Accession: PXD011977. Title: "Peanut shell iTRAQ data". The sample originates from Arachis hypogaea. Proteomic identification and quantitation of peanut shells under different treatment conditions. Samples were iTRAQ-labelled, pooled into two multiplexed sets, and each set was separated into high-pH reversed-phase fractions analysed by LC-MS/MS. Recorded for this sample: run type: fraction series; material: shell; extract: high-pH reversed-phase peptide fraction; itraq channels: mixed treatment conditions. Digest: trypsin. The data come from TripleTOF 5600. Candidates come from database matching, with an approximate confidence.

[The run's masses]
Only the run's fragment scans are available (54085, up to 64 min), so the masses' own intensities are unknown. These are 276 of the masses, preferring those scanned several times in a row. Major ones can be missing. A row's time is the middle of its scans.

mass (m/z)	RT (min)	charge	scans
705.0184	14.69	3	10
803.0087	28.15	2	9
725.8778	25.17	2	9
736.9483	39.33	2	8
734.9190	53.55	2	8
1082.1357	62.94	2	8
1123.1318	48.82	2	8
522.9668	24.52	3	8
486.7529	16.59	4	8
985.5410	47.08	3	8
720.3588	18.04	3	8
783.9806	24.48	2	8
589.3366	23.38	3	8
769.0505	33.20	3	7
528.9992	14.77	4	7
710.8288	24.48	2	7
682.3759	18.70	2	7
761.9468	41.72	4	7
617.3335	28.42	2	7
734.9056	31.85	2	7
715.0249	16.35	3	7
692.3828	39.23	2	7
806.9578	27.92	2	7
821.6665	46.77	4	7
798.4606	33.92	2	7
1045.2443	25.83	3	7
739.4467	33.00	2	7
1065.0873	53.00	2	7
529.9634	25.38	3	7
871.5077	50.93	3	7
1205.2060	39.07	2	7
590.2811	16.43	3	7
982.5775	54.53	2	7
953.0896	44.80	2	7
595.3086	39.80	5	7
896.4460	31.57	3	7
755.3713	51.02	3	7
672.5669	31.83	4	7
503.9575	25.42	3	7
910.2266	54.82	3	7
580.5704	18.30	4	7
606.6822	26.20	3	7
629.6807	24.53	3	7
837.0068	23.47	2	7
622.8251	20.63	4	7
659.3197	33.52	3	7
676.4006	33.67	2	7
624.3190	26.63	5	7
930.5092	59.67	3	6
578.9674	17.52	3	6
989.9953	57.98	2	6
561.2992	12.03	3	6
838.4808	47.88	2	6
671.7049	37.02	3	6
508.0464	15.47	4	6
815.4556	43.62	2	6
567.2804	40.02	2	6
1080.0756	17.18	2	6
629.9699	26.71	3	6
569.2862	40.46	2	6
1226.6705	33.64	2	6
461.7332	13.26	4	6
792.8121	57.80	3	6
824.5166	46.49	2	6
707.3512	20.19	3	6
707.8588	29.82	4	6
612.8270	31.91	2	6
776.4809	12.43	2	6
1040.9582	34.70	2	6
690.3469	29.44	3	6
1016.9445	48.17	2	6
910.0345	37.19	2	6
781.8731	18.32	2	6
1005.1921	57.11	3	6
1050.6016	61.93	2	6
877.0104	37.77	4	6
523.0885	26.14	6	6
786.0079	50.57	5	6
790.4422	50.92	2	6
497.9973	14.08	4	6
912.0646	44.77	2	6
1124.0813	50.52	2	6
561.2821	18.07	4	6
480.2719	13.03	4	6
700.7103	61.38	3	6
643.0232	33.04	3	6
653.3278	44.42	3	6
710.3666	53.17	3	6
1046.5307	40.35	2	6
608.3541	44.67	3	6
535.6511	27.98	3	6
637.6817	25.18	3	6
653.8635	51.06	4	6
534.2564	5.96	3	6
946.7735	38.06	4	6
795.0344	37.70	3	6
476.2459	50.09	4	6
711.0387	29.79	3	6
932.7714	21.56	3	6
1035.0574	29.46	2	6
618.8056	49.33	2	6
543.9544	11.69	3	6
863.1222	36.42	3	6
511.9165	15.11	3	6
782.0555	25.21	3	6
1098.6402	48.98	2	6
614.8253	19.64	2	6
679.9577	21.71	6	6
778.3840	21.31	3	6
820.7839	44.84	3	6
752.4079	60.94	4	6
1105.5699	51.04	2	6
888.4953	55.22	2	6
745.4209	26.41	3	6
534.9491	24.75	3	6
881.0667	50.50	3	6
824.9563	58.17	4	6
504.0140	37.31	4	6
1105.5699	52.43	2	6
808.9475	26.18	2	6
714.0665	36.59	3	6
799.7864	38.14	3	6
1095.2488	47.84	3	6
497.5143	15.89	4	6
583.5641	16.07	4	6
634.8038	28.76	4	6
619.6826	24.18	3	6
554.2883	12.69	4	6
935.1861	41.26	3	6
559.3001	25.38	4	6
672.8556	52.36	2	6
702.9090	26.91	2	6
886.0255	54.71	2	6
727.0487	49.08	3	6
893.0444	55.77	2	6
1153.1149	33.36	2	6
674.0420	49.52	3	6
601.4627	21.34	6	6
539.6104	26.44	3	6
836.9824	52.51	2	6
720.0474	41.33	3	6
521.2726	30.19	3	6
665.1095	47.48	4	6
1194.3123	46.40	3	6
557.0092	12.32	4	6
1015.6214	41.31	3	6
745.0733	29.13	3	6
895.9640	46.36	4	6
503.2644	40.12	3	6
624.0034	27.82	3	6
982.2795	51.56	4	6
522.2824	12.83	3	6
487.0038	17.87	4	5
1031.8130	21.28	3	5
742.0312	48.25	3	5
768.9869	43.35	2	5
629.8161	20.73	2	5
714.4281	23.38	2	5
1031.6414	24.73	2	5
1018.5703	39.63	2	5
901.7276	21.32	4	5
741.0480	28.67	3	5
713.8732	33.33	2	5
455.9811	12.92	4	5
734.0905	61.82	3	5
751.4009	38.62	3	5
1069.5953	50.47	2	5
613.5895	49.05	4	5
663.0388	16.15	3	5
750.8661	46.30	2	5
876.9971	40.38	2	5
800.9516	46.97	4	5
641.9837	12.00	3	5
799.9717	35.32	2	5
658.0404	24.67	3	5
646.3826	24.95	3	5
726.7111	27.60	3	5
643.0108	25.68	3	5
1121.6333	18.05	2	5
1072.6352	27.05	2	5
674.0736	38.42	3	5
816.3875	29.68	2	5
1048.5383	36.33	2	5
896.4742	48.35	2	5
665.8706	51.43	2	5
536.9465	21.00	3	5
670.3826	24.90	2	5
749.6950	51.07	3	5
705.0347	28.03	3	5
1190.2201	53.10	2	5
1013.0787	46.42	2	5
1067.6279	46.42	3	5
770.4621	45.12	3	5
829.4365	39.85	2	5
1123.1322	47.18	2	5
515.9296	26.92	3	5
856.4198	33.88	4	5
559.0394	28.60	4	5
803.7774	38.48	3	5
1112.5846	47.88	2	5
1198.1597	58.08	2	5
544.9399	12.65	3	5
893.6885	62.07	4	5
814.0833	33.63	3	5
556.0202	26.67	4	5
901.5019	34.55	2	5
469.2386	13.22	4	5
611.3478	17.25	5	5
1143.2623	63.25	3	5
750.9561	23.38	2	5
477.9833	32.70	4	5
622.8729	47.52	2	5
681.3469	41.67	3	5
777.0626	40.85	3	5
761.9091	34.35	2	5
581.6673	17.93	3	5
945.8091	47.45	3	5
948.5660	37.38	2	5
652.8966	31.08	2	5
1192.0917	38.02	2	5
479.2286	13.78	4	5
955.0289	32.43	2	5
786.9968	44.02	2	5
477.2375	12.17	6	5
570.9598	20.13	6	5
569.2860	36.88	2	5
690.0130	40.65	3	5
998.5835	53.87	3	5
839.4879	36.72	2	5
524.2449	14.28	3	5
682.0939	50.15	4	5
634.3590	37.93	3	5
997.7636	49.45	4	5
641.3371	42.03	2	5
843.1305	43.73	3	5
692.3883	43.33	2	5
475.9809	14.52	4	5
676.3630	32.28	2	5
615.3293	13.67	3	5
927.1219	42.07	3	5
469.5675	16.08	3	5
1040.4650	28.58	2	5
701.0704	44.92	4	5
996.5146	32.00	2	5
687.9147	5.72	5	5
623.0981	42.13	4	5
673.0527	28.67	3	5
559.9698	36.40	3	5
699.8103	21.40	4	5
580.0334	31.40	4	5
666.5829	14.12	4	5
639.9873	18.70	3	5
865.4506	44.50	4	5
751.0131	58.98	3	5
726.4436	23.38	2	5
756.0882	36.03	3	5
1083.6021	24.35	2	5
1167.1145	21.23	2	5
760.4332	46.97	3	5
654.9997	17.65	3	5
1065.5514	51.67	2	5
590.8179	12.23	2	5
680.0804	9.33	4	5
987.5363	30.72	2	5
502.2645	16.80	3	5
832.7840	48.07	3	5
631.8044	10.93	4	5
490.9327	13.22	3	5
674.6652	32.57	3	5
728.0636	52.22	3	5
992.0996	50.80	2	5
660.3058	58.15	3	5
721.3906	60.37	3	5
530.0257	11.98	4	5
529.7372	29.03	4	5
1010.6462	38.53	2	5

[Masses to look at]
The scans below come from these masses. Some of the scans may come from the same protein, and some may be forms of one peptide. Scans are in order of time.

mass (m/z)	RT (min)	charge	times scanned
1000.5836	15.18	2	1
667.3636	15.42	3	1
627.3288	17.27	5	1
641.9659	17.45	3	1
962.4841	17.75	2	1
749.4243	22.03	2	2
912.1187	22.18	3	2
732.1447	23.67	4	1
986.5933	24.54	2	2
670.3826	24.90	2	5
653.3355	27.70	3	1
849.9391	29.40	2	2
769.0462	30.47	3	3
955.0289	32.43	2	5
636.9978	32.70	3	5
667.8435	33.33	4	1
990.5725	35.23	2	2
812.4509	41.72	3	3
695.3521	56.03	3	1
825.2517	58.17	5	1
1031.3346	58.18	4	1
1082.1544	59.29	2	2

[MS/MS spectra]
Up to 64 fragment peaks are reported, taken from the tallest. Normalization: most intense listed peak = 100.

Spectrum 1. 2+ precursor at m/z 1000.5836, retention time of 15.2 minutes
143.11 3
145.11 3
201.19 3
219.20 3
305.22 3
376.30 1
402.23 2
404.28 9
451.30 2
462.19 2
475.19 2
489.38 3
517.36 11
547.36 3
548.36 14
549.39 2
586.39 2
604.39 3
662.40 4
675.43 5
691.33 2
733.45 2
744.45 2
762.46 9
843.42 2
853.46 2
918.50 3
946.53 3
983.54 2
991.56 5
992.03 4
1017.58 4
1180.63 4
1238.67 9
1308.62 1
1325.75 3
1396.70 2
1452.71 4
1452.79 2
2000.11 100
Annotated peaks:
y4 733.45
y6 +YS 983.54
y9 +PSA 1238.67
b1 +[iTRAQ8plex]-V 404.28
b2 +L 517.36
b3 +S 604.39
b4 +A 675.43
b5 +S 762.46
b8 +PSA 1017.58
b9 +Y 1180.63
b12 +SAN 1452.79
b3-H2O 586.39
b5-H2O 744.45
a2 489.38
prec-H2O++ 991.56
Putative peptide: [iTRAQ8plex]-VLSASPSAYSANPK[iTRAQ8plex]
Estimated confidence: 99%
Runners-up: n/a

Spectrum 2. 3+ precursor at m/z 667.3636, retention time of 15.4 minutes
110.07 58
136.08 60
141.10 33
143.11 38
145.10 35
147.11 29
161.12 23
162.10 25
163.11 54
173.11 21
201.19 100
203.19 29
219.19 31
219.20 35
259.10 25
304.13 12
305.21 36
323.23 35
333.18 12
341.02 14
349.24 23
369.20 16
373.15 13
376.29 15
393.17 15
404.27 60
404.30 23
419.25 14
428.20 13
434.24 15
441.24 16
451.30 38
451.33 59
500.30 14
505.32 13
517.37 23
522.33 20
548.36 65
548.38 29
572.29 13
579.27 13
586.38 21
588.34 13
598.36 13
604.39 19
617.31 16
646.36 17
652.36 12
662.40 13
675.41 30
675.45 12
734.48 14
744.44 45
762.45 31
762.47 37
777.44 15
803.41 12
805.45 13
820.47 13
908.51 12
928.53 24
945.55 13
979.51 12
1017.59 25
Same neutral mass as scan 1, at another charge and at about the same time. The peaks in common include scan 1's b1, b2, b3, b4, b5 and b8.
Annotated peaks:
y1 +K[iTRAQ8plex] 451.33
y3 +NP 662.40
y5 +SA 820.47
b1 +[iTRAQ8plex]-V 404.27
b2 +L 517.37
b3 +S 604.39
b4 +A 675.45
b5 +S 762.47
b8 +PSA 1017.59
b3-H2O 586.38
b7-H2O 928.53
a1 376.29
tag ion 305.21
Putative peptide: [iTRAQ8plex]-VLSASPSAYSANPK[iTRAQ8plex]
Estimated confidence: 99%
Runners-up: n/a

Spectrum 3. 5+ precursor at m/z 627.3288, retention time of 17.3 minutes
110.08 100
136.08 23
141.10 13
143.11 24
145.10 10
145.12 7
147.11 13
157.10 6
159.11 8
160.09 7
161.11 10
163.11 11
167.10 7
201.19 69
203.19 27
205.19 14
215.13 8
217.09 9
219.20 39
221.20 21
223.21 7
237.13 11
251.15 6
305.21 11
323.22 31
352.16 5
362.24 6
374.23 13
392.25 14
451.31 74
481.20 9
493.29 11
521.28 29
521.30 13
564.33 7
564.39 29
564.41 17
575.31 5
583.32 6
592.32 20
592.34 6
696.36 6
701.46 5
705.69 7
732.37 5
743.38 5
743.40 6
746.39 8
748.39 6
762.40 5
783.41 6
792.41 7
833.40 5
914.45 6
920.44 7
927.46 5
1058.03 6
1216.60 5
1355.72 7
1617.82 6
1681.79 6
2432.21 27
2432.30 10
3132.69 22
Annotated peaks: no ion series assigned
Putative peptide: no reliable match

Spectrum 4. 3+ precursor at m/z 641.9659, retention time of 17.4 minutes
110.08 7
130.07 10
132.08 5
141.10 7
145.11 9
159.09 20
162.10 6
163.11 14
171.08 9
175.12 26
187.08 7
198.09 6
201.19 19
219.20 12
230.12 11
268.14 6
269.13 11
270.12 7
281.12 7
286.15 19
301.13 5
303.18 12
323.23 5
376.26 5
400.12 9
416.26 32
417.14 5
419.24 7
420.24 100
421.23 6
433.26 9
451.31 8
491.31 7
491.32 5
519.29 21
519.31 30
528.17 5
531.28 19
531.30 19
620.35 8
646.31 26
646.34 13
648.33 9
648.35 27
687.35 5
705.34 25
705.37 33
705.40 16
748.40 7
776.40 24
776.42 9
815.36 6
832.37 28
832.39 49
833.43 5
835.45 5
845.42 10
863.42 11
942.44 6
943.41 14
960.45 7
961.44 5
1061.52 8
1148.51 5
Annotated peaks:
y2 +QR 303.18
y3 +I 416.26
y4 +D 531.30
y5 +D 646.31
y6 +W 832.39
y7 +Q 960.45
y8 +T 1061.52
b1 +[iTRAQ8plex]-D 420.24
b2 +V 519.31
b3 +E 648.35
b4 +G 705.37
b5 +A 776.42
b6 +S 863.42
y2-NH3 286.15
y6-NH3 815.36
y7-H2O 942.44
y7-NH3 943.41
b4-H2O 687.35
b6-H2O 845.42
a2 491.31
a3 620.35
a6 835.45
int(TQ) 230.12
W immonium 159.09
Putative peptide: [iTRAQ8plex]-DVEGASTQWDDIQR
Estimated confidence: 99%
Runners-up: n/a

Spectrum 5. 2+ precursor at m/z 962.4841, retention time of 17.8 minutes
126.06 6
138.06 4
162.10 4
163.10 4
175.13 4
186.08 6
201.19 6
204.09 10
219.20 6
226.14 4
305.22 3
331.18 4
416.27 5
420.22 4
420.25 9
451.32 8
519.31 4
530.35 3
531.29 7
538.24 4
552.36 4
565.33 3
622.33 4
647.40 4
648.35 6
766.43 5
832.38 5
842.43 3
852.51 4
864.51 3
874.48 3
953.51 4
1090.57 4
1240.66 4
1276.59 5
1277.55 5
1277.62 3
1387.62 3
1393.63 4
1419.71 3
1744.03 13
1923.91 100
Same neutral mass as scan 4, in a different charge state and at about the same time. The peaks in common include scan 4's b2, b3, y4 and y6.
Annotated peaks:
y4 531.29
y6 +WD 832.38
y11 1276.59
b2 +[iTRAQ8plex]-DV 519.31
b3 +E 648.35
b10 1393.63
y12-H2O 1387.62
Putative peptide: [iTRAQ8plex]-DVEGASTQWDDIQR
Estimated confidence: 90%
Runners-up: n/a

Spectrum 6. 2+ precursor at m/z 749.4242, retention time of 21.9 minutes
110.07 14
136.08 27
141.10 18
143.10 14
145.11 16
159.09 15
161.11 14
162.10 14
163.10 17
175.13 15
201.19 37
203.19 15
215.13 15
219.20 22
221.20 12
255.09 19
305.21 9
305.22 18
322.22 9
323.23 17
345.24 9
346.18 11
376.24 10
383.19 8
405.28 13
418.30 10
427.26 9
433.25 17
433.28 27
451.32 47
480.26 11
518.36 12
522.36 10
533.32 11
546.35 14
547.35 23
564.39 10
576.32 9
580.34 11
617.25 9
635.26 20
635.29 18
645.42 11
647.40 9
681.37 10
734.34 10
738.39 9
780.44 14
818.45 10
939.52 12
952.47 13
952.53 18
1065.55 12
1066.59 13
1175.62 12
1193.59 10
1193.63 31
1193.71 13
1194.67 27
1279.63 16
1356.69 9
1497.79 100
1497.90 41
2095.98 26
Annotated peaks: no ion series assigned
Putative peptide: unassigned

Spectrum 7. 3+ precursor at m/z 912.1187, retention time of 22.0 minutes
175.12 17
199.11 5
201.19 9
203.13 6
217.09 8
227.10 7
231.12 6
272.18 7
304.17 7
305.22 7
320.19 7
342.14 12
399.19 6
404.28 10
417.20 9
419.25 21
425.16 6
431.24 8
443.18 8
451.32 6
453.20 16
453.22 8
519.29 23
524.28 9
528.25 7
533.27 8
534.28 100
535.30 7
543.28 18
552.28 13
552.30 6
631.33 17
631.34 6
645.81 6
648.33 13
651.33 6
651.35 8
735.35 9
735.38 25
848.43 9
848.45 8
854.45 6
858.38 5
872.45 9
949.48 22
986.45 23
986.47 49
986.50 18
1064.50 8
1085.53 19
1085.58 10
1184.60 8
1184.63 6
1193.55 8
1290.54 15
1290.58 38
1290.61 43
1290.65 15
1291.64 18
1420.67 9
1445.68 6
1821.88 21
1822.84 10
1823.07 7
Annotated peaks:
y5 519.29
y6 +E 648.33
y8 +LS 848.45
y9 +T 949.48
y11 +ED 1193.55
y12 +P 1290.61
y12++ 645.81
b1 +[iTRAQ8plex]-N 419.25
b2 +D 534.28
b3 +P 631.33
b6 +PSG 872.45
b7 +N 986.50
b8 +V 1085.53
b9 +V 1184.63
b6-H2O 854.45
int(PEDT) 443.18
int(PPSGN) 453.20
int(PPSGNV) 552.28
Putative peptide: [iTRAQ8plex]-NDPPSGNVVMEPEDTLSEGSISR
Estimated confidence: 99%
Runners-up: n/a

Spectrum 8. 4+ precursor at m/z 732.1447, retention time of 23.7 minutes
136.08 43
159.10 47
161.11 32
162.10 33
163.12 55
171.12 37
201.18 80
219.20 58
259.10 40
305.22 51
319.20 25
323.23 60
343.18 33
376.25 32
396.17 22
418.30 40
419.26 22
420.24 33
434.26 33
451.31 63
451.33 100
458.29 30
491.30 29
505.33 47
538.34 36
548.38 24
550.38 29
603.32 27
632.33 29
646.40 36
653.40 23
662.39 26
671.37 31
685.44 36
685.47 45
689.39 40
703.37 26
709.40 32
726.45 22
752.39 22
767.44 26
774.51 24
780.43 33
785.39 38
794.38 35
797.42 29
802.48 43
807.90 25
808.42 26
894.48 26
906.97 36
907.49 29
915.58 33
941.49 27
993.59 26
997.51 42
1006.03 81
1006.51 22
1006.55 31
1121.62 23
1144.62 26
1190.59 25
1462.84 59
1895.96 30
Annotated peaks:
y18++ 906.97
y20++ +PT 1006.03
b1 +[iTRAQ8plex]-L 418.30
b2 +S 505.33
b6 915.58
y20-NH3++ 997.51
Putative peptide: [iTRAQ8plex]-LSPSIIPTPTPATRPLSTATTATGNR
Estimated confidence: 30%
Runners-up: [iTRAQ8plex]-LSPSIIPTPTPATRPISTATTATGNR [30%]

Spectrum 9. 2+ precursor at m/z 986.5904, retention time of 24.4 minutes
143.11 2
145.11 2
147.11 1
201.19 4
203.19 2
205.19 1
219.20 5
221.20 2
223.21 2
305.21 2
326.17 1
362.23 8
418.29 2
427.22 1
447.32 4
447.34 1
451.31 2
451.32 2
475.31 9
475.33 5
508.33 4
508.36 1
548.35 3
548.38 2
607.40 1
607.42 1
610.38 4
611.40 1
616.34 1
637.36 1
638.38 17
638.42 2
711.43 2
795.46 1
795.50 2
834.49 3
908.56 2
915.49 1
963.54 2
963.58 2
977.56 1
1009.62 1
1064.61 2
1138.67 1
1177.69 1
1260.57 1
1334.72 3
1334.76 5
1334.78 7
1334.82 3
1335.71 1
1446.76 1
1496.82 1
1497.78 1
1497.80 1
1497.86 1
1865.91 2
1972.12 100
Annotated peaks:
y1 +K[iTRAQ8plex] 451.32
y2 +G 508.33
y3 +V 607.40
y5 +ST 795.50
y6 +I 908.56
y7 +T 1009.62
y8 +E 1138.67
y10 +PV 1334.78
y11 +Y 1497.86
b1 +[iTRAQ8plex]-G 362.23
b2 +L 475.31
b3 +Y 638.38
b5 +PV 834.49
b6 +E 963.54
b7 +T 1064.61
b8 +I 1177.69
a2 447.32
a3 610.38
int(PVE) 326.17
int(PVET) 427.22
tag ion 305.21
Putative peptide: [iTRAQ8plex]-GLYPVETISTVGK[iTRAQ8plex]
Estimated confidence: 99%
Runners-up: n/a

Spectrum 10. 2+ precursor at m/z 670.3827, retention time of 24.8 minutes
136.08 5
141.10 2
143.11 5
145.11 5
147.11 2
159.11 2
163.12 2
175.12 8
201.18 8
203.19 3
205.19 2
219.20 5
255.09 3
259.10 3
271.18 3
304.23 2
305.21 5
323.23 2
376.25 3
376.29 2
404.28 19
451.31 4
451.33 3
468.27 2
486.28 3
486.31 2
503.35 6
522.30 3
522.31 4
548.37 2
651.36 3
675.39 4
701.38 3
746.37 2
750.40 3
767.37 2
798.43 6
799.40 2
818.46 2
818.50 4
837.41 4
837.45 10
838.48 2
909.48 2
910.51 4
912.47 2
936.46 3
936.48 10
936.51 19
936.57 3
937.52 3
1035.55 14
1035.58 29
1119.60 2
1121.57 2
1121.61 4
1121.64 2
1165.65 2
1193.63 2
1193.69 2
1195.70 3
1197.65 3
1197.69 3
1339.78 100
Annotated peaks:
y1 +R 175.12
y4 +YAL 522.30
y5 +E 651.36
y6 +V 750.40
y7 +S 837.45
y8 +V 936.51
b1 +[iTRAQ8plex]-V 404.28
b2 +V 503.35
b5 +SVE 818.50
y2-NH3 271.18
a1 376.29
prec 1339.78
tag ion 305.21
Putative peptide: [iTRAQ8plex]-VVSVEYALR
Estimated confidence: 99%
Runners-up: n/a

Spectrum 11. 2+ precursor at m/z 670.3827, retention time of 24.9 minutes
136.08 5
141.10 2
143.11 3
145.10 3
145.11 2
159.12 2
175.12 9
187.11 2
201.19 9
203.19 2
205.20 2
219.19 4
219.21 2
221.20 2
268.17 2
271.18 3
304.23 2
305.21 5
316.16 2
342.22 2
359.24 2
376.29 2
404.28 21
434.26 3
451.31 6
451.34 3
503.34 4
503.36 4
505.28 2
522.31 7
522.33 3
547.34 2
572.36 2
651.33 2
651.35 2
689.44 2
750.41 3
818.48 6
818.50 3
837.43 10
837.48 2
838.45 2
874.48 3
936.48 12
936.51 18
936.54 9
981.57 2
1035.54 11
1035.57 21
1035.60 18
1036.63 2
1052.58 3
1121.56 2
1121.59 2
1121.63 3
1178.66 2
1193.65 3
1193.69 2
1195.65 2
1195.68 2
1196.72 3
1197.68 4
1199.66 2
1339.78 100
Same precursor as scan 10 and at about the same time. Recurring here: scan 10's b1, b2, b5, y1, y4, y5, y6 and y8.
Annotated peaks:
y1 +R 175.12
y3 +AL 359.24
y4 +Y 522.31
y5 +E 651.35
y6 +V 750.41
y8 +VS 936.51
b1 +[iTRAQ8plex]-V 404.28
b2 +V 503.36
b4 +SV 689.44
b5 +E 818.50
b6 +Y 981.57
b7 +A 1052.58
y2-NH3 271.18
y3-NH3 342.22
y4-NH3 505.28
a1 376.29
tag ion 305.21
Putative peptide: [iTRAQ8plex]-VVSVEYALR
Estimated confidence: 99%
Runners-up: n/a

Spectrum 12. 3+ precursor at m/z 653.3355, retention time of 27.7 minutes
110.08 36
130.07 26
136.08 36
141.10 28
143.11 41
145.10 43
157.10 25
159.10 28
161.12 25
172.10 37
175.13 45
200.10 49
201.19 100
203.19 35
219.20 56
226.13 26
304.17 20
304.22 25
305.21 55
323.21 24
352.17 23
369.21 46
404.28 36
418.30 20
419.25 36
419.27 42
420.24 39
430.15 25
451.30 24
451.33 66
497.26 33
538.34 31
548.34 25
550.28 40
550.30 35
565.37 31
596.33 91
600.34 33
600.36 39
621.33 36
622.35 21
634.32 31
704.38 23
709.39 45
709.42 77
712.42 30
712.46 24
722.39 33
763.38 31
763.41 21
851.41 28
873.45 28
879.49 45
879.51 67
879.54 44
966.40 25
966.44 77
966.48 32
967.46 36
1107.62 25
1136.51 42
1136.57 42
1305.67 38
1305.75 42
Annotated peaks:
y4 497.26
y5 +V 596.33
y6 +L 709.42
y8 +GI 879.51
y10 +DL 1107.62
b1 +[iTRAQ8plex]-N 419.25
b2 +M 550.30
b3 +A 621.33
b4 +T 722.39
b5 +E 851.41
b6 +D 966.44
b8 +LG 1136.57
y3-NH3 352.17
b4-H2O 704.38
tag ion 305.21
Putative peptide: [iTRAQ8plex]-NMATEDLGILVQGHR
Estimated confidence: 99%
Runners-up: n/a

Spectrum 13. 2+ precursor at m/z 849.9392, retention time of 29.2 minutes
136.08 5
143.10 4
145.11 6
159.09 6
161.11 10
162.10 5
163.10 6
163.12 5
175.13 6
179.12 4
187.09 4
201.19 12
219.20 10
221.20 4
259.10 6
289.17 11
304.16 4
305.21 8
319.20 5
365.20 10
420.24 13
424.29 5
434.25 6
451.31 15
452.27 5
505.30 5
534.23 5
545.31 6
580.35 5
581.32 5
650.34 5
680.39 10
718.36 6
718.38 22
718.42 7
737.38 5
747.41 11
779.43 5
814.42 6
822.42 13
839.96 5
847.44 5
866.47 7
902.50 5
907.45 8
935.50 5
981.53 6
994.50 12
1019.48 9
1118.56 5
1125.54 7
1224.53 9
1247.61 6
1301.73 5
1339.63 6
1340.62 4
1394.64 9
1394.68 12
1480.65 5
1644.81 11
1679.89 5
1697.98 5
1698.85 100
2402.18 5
Annotated peaks:
y6 718.38
y8 +WN[Deamidated] 1019.48
y9 +V 1118.56
y10 +E 1247.61
b2 +[iTRAQ8plex]-FE 581.32
b3 +V 680.39
b4 +W 866.47
a1 424.29
W immonium 159.09
tag ion 305.21
Putative peptide: [iTRAQ8plex]-FEVWN[Deamidated]SSQLQR
Estimated confidence: 40%
Runners-up: [iTRAQ8plex]-FEVWNSSQLQ[Deamidated]R [40%]

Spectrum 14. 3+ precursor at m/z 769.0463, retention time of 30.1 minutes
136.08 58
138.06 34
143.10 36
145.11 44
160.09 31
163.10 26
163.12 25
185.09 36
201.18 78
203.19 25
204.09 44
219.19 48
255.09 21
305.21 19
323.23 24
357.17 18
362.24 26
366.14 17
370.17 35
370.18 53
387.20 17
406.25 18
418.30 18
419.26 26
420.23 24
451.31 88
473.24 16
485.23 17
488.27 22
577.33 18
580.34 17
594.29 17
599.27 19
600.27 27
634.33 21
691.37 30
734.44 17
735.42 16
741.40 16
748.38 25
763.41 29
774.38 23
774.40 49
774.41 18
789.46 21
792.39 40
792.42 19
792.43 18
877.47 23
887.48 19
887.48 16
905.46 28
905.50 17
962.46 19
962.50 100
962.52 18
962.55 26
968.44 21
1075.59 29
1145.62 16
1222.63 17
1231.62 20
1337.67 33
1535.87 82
Annotated peaks: no ion series assigned
Putative peptide: unassigned

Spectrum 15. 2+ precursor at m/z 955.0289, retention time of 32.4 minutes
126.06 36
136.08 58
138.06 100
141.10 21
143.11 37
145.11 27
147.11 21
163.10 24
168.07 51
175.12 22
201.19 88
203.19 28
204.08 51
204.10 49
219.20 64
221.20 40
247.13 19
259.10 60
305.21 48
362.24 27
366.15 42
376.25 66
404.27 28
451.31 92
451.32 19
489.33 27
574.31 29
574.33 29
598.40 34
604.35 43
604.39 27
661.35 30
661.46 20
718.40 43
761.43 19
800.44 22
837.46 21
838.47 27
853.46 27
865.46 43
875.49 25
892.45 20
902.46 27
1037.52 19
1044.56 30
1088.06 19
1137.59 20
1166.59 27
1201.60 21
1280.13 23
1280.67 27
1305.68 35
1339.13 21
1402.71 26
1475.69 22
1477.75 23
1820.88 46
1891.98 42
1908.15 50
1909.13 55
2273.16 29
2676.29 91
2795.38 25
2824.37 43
Annotated peaks:
y1 +K[iTRAQ8plex] 451.32
y4 +GYE 800.44
y6 +PF 1044.56
y8 +NF 1305.68
b1 +[iTRAQ8plex]-A 376.25
b2 +L 489.33
b3 +D 604.35
b4 +N 718.40
b5 +F 865.46
b8 +PFG 1166.59
y9-H2O 1402.71
tag ion 305.21
Putative peptide: [iTRAQ8plex]-ALDNFPFGYEK[iTRAQ8plex]
Estimated confidence: 99%
Runners-up: n/a

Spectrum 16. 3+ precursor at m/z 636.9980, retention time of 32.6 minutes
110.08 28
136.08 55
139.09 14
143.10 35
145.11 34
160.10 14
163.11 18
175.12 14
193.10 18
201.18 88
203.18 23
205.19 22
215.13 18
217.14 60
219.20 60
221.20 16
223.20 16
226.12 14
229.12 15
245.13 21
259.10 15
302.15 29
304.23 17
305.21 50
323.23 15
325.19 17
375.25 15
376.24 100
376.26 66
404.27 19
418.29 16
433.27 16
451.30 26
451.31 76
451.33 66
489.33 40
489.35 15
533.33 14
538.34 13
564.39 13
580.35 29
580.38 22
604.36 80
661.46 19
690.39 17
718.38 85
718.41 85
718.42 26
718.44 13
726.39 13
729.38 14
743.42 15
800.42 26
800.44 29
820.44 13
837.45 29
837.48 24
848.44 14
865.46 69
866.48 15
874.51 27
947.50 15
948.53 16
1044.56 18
The same neutral mass as scan 15, in a different charge state and at about the same time. Shared peaks include scan 15's b1, b2, b3, b4, b5, y1, y4 and y6.
Annotated peaks:
y1 +K[iTRAQ8plex] 451.31
y2 +E 580.35
y3 +Y 743.42
y4 +G 800.44
y5 +F 947.50
y6 +P 1044.56
b1 +[iTRAQ8plex]-A 376.24
b2 +L 489.33
b3 +D 604.36
b4 +N 718.41
b5 +F 865.46
y3-NH3 726.39
b5-NH3 848.44
Putative peptide: [iTRAQ8plex]-ALDNFPFGYEK[iTRAQ8plex]
Estimated confidence: 99%
Runners-up: n/a

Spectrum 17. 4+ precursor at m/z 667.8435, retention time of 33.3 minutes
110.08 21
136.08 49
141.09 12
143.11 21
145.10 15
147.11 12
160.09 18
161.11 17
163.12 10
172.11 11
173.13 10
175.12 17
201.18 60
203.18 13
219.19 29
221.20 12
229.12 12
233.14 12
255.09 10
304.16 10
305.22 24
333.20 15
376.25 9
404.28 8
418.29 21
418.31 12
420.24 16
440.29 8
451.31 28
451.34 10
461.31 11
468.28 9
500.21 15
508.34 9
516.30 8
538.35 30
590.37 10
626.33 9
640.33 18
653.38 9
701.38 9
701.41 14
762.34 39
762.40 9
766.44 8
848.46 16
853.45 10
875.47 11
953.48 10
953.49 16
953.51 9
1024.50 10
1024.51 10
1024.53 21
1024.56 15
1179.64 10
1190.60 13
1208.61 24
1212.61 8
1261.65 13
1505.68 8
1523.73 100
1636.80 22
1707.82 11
Annotated peaks:
y1 +K[iTRAQ8plex] 451.31
y2 +S 538.35
y3 +Y 701.41
b1 +[iTRAQ8plex]-D 420.24
b5 953.49
b6 +A 1024.53
b8 +PS 1208.61
b9++ +A 640.33
b11 +ED 1523.73
b12 +L 1636.80
b13 +A 1707.82
b8-H2O 1190.60
b9-H2O 1261.65
b11-H2O 1505.68
Y immonium 136.08
Putative peptide: [iTRAQ8plex]-DRFTEAPSAEDLALFYSK[iTRAQ8plex]
Estimated confidence: 99%
Runners-up: n/a

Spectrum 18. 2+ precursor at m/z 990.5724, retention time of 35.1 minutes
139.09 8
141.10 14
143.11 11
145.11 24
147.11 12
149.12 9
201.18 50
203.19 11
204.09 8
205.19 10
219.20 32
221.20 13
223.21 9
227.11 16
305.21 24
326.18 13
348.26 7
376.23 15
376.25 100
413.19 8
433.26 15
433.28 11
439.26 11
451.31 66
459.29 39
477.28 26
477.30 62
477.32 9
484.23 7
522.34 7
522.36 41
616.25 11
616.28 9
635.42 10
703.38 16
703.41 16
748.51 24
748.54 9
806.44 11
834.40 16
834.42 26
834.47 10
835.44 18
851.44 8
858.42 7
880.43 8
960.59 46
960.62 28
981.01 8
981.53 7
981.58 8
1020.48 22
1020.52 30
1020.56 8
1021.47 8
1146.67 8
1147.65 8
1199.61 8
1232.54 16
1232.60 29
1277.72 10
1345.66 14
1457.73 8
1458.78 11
Annotated peaks:
y1 +K[iTRAQ8plex] 451.31
y2 +A 522.36
y4 +LI 748.51
y6 +PD 960.59
y7 +W 1146.67
y8 +M 1277.72
b1 +[iTRAQ8plex]-A 376.25
b2 +T 477.30
b4 +PE 703.38
b5 +M 834.42
b6 +W 1020.52
b8 +PD 1232.60
b9 +L 1345.66
b10 +I 1458.78
b2-H2O 459.29
a1 348.26
a5 806.44
prec-H2O++ 981.53
tag ion 305.21
Putative peptide: [iTRAQ8plex]-ATPEMWPDLIAK[iTRAQ8plex]
Estimated confidence: 99%
Runners-up: n/a

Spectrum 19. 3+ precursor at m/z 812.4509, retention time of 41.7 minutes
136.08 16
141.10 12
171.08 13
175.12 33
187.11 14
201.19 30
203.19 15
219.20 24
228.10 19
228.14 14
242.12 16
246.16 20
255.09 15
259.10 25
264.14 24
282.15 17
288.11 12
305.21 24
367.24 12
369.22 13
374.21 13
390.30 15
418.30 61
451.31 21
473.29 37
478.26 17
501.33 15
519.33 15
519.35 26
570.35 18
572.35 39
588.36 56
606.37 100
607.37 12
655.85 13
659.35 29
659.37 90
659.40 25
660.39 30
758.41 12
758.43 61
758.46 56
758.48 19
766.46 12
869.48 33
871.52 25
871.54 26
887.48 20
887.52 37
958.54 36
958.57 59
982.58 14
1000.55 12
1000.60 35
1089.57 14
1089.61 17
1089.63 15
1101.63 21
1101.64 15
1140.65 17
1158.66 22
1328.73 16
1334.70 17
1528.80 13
Annotated peaks:
y2 +AR 246.16
y3 +Q 374.21
y4 +V 473.29
y5 +V 572.35
y6 +S 659.37
y7 +V 758.46
y8 +L 871.54
y9 +S 958.57
y10 +M 1089.61
y13 +GTS 1334.70
b1 +[iTRAQ8plex]-L 418.30
b2 +T 519.35
b3 +S 606.37
b6 +PPS 887.52
b7 +L 1000.60
b8 +T 1101.64
b9 +G 1158.66
y13-NH3++ 659.35
b2-H2O 501.33
b3-H2O 588.36
b7-H2O 982.58
b9-H2O 1140.65
b11-H2O 1328.73
a1 390.30
tag ion 305.21
Putative peptide: [iTRAQ8plex]-LTSPPSLTGTSMSLVSVVQAR
Estimated confidence: 99%
Runners-up: n/a

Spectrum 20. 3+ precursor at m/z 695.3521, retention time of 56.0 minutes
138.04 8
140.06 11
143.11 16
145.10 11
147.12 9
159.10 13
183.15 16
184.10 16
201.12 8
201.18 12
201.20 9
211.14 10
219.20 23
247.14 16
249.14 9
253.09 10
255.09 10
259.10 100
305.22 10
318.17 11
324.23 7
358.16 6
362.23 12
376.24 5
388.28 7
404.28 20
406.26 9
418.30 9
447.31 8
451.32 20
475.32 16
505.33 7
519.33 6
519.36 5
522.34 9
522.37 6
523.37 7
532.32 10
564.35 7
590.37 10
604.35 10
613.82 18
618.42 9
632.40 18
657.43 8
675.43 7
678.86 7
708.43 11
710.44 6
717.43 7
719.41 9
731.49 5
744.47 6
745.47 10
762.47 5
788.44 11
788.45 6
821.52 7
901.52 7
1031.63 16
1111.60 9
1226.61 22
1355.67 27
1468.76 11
Annotated peaks:
y1 +K[iTRAQ8plex] 451.32
b1 +[iTRAQ8plex]-L 418.30
b3 +AD 604.35
b4 +L 717.43
b8 1111.60
b9 +D 1226.61
Putative peptide: [iTRAQ8plex]-LADLGYSSDMFEK[iTRAQ8plex]
Estimated confidence: 90%
Runners-up: n/a

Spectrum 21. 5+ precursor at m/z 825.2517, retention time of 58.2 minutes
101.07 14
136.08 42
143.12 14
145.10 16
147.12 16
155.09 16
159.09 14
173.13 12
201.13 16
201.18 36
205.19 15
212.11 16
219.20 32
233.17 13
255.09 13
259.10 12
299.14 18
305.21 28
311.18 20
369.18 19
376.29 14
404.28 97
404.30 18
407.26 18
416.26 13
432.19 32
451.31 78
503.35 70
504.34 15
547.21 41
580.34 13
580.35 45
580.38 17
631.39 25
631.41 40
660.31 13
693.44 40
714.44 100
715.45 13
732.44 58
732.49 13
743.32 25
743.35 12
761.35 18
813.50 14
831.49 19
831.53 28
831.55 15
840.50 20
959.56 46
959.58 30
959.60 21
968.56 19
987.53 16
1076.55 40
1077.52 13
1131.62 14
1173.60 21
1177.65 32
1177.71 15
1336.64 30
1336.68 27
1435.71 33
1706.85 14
Annotated peaks:
y1 +K[iTRAQ8plex] 451.31
y2 +E 580.35
y3 +L 693.44
y4 +F 840.50
y6 +GA 968.56
y7 +Y 1131.62
b1 +[iTRAQ8plex]-V 404.28
b2 +V 503.35
b3 +Q 631.41
b4 +T 732.44
b5 +V 831.53
b6 +Q 959.58
b4-H2O 714.44
b5-H2O 813.50
b13-NH3 1706.85
a1 376.29
int(PGYN) 432.19
int(PGYND) 547.21
Putative peptide: [iTRAQ8plex]-VVQTVQFAPGYNDLTLLSQTVGLQNYGAFLEK[iTRAQ8plex]
Estimated confidence: 90%
Runners-up: n/a

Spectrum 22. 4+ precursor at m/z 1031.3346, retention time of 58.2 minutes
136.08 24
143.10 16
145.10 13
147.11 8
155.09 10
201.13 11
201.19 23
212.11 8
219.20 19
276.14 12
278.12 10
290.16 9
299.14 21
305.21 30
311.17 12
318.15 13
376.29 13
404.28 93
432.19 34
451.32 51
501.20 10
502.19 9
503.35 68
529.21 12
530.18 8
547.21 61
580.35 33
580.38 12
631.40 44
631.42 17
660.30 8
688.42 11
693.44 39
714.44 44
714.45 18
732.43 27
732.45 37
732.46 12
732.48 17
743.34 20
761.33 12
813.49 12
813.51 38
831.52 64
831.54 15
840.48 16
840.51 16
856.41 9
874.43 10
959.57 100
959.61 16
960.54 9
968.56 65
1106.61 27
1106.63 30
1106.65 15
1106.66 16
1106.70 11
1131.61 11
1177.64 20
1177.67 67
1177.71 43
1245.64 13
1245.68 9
Same neutral mass as scan 21, in a different charge state and at about the same time. Recurring here: scan 21's b5, b6, y1, y2, y3, y4, y6 and y7.
Annotated peaks:
y1 +K[iTRAQ8plex] 451.32
y2 +E 580.35
y3 +L 693.44
y4 +F 840.51
y6 +GA 968.56
y7 +Y 1131.61
y8 +N 1245.68
b1 +[iTRAQ8plex]-V 404.28
b2 +V 503.35
b3 +Q 631.40
b4 +T 732.45
b5 +V 831.52
b6 +Q 959.57
b7 +F 1106.65
b8 +A 1177.67
b4-H2O 714.45
b5-H2O 813.51
a1 376.29
int(PGYND) 547.21
int(PGYNDL) 660.30
tag ion 305.21
Putative peptide: [iTRAQ8plex]-VVQTVQFAPGYNDLTLLSQTVGLQNYGAFLEK[iTRAQ8plex]
Estimated confidence: 90%
Runners-up: n/a

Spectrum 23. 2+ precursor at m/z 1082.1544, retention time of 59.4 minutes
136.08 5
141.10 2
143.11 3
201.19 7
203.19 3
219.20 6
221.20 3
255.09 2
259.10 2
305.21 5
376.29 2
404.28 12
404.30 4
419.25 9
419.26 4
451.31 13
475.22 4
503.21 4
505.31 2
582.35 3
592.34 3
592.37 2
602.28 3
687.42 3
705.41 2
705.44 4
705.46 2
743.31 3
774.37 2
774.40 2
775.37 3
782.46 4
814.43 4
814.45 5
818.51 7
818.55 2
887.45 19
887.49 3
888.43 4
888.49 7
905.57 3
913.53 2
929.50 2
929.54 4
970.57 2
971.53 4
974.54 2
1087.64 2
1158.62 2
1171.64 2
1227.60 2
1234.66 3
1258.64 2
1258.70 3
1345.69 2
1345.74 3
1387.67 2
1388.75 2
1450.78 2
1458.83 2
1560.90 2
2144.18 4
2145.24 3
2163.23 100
Annotated peaks:
y1 +K[iTRAQ8plex] 451.31
y5 929.54
y8 +SLE 1258.70
y9 +S 1345.74
y10 +L 1458.83
b1 +[iTRAQ8plex]-V 404.28
b3 +TS 592.37
b4 +L 705.44
b5 +L 818.51
b6 +S 905.57
b4-H2O 687.42
b11-H2O 1450.78
a1 376.29
tag ion 305.21
Putative peptide: [iTRAQ8plex]-VTSLLSSLEFSIMK[iTRAQ8plex]
Estimated confidence: 99%
Runners-up: n/a

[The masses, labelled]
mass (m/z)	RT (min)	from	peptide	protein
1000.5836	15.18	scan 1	[iTRAQ8plex]-VLSASPSAYSANPK[iTRAQ8plex]	Dolichyl-diphosphooligosaccharide--protein glycosyltransferase 48 kDa subunit (A0A445A8R7)
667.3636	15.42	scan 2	[iTRAQ8plex]-VLSASPSAYSANPK[iTRAQ8plex]	Dolichyl-diphosphooligosaccharide--protein glycosyltransferase 48 kDa subunit (A0A445A8R7)
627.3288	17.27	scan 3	unknown	-
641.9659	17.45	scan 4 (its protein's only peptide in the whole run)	[iTRAQ8plex]-DVEGASTQWDDIQR	Phosducin domain-containing protein (A0A6B9VAV7) (rests on one peptide)
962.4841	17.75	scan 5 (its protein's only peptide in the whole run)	[iTRAQ8plex]-DVEGASTQWDDIQR	Phosducin domain-containing protein (A0A6B9VAV7) (rests on one peptide)
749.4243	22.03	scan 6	unknown	-
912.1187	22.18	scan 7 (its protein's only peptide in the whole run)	[iTRAQ8plex]-NDPPSGNVVMEPEDTLSEGSISR	NAD(P)-binding domain-containing protein (A0A445DML9) (rests on one peptide)
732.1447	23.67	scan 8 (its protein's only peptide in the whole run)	[iTRAQ8plex]-LSPSIIPTPTPATRPLSTATTATGNR (only a guess)	Ubiquitin-like protease family profile domain-containing protein (A0A445DIN4), if the peptide is right (rests on one peptide)
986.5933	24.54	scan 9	[iTRAQ8plex]-GLYPVETISTVGK[iTRAQ8plex]	Pyruvate kinase (A0A445AHK9)
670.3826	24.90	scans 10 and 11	[iTRAQ8plex]-VVSVEYALR	RRM domain-containing protein (A0A445CPJ0)
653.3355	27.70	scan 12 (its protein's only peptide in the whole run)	[iTRAQ8plex]-NMATEDLGILVQGHR	PUM-HD domain-containing protein (A0A444ZI14) (rests on one peptide)
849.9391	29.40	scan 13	[iTRAQ8plex]-FEVWN[Deamidated]SSQLQR (only a guess)	acylaminoacyl-peptidase (A0A445AJ02), if the peptide is right
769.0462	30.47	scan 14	unknown	-
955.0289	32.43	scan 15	[iTRAQ8plex]-ALDNFPFGYEK[iTRAQ8plex]	RRM domain-containing protein (A0A445CPJ0)
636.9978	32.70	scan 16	[iTRAQ8plex]-ALDNFPFGYEK[iTRAQ8plex]	RRM domain-containing protein (A0A445CPJ0)
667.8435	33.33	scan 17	[iTRAQ8plex]-DRFTEAPSAEDLALFYSK[iTRAQ8plex]	acylaminoacyl-peptidase (A0A445AJ02)
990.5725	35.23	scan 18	[iTRAQ8plex]-ATPEMWPDLIAK[iTRAQ8plex]	Beta-galactosidase (A0A445AAT1)
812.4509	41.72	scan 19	[iTRAQ8plex]-LTSPPSLTGTSMSLVSVVQAR	Dolichyl-diphosphooligosaccharide--protein glycosyltransferase 48 kDa subunit (A0A445A8R7)
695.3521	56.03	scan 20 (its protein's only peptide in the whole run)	[iTRAQ8plex]-LADLGYSSDMFEK[iTRAQ8plex]	Methyltransferase (A0A445AGL4) (rests on one peptide)
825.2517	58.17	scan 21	[iTRAQ8plex]-VVQTVQFAPGYNDLTLLSQTVGLQNYGAFLEK[iTRAQ8plex]	Beta-galactosidase (A0A445AAT1)
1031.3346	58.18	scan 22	[iTRAQ8plex]-VVQTVQFAPGYNDLTLLSQTVGLQNYGAFLEK[iTRAQ8plex]	Beta-galactosidase (A0A445AAT1)
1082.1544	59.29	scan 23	[iTRAQ8plex]-VTSLLSSLEFSIMK[iTRAQ8plex]	acylaminoacyl-peptidase (A0A445AJ02)

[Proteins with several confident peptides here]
- Scans 1, 2 and 19: 2 peptides of Dolichyl-diphosphooligosaccharide--protein glycosyltransferase 48 kDa subunit (Ahy_B03g068147, A0A445A8R7). These scans cover residues 198-211 and 214-234 of its 434 residues.
- Scans 10, 11, 15 and 16: 2 peptides of RRM domain-containing protein (Ahy_A06g027706, A0A445CPJ0). These scans cover residues 64-74 and 164-172 of its 284 residues.
- Scans 17 and 23: 2 peptides of acylaminoacyl-peptidase (Ahy_B02g060597, A0A445AJ02). These scans cover residues 491-504 and 678-695 of its 772 residues. Scan 13 may belong here too.
- Scans 18, 21 and 22: 2 peptides of Beta-galactosidase (Ahy_B03g068786, A0A445AAT1). These scans cover residues 161-172 and 664-695 of its 993 residues.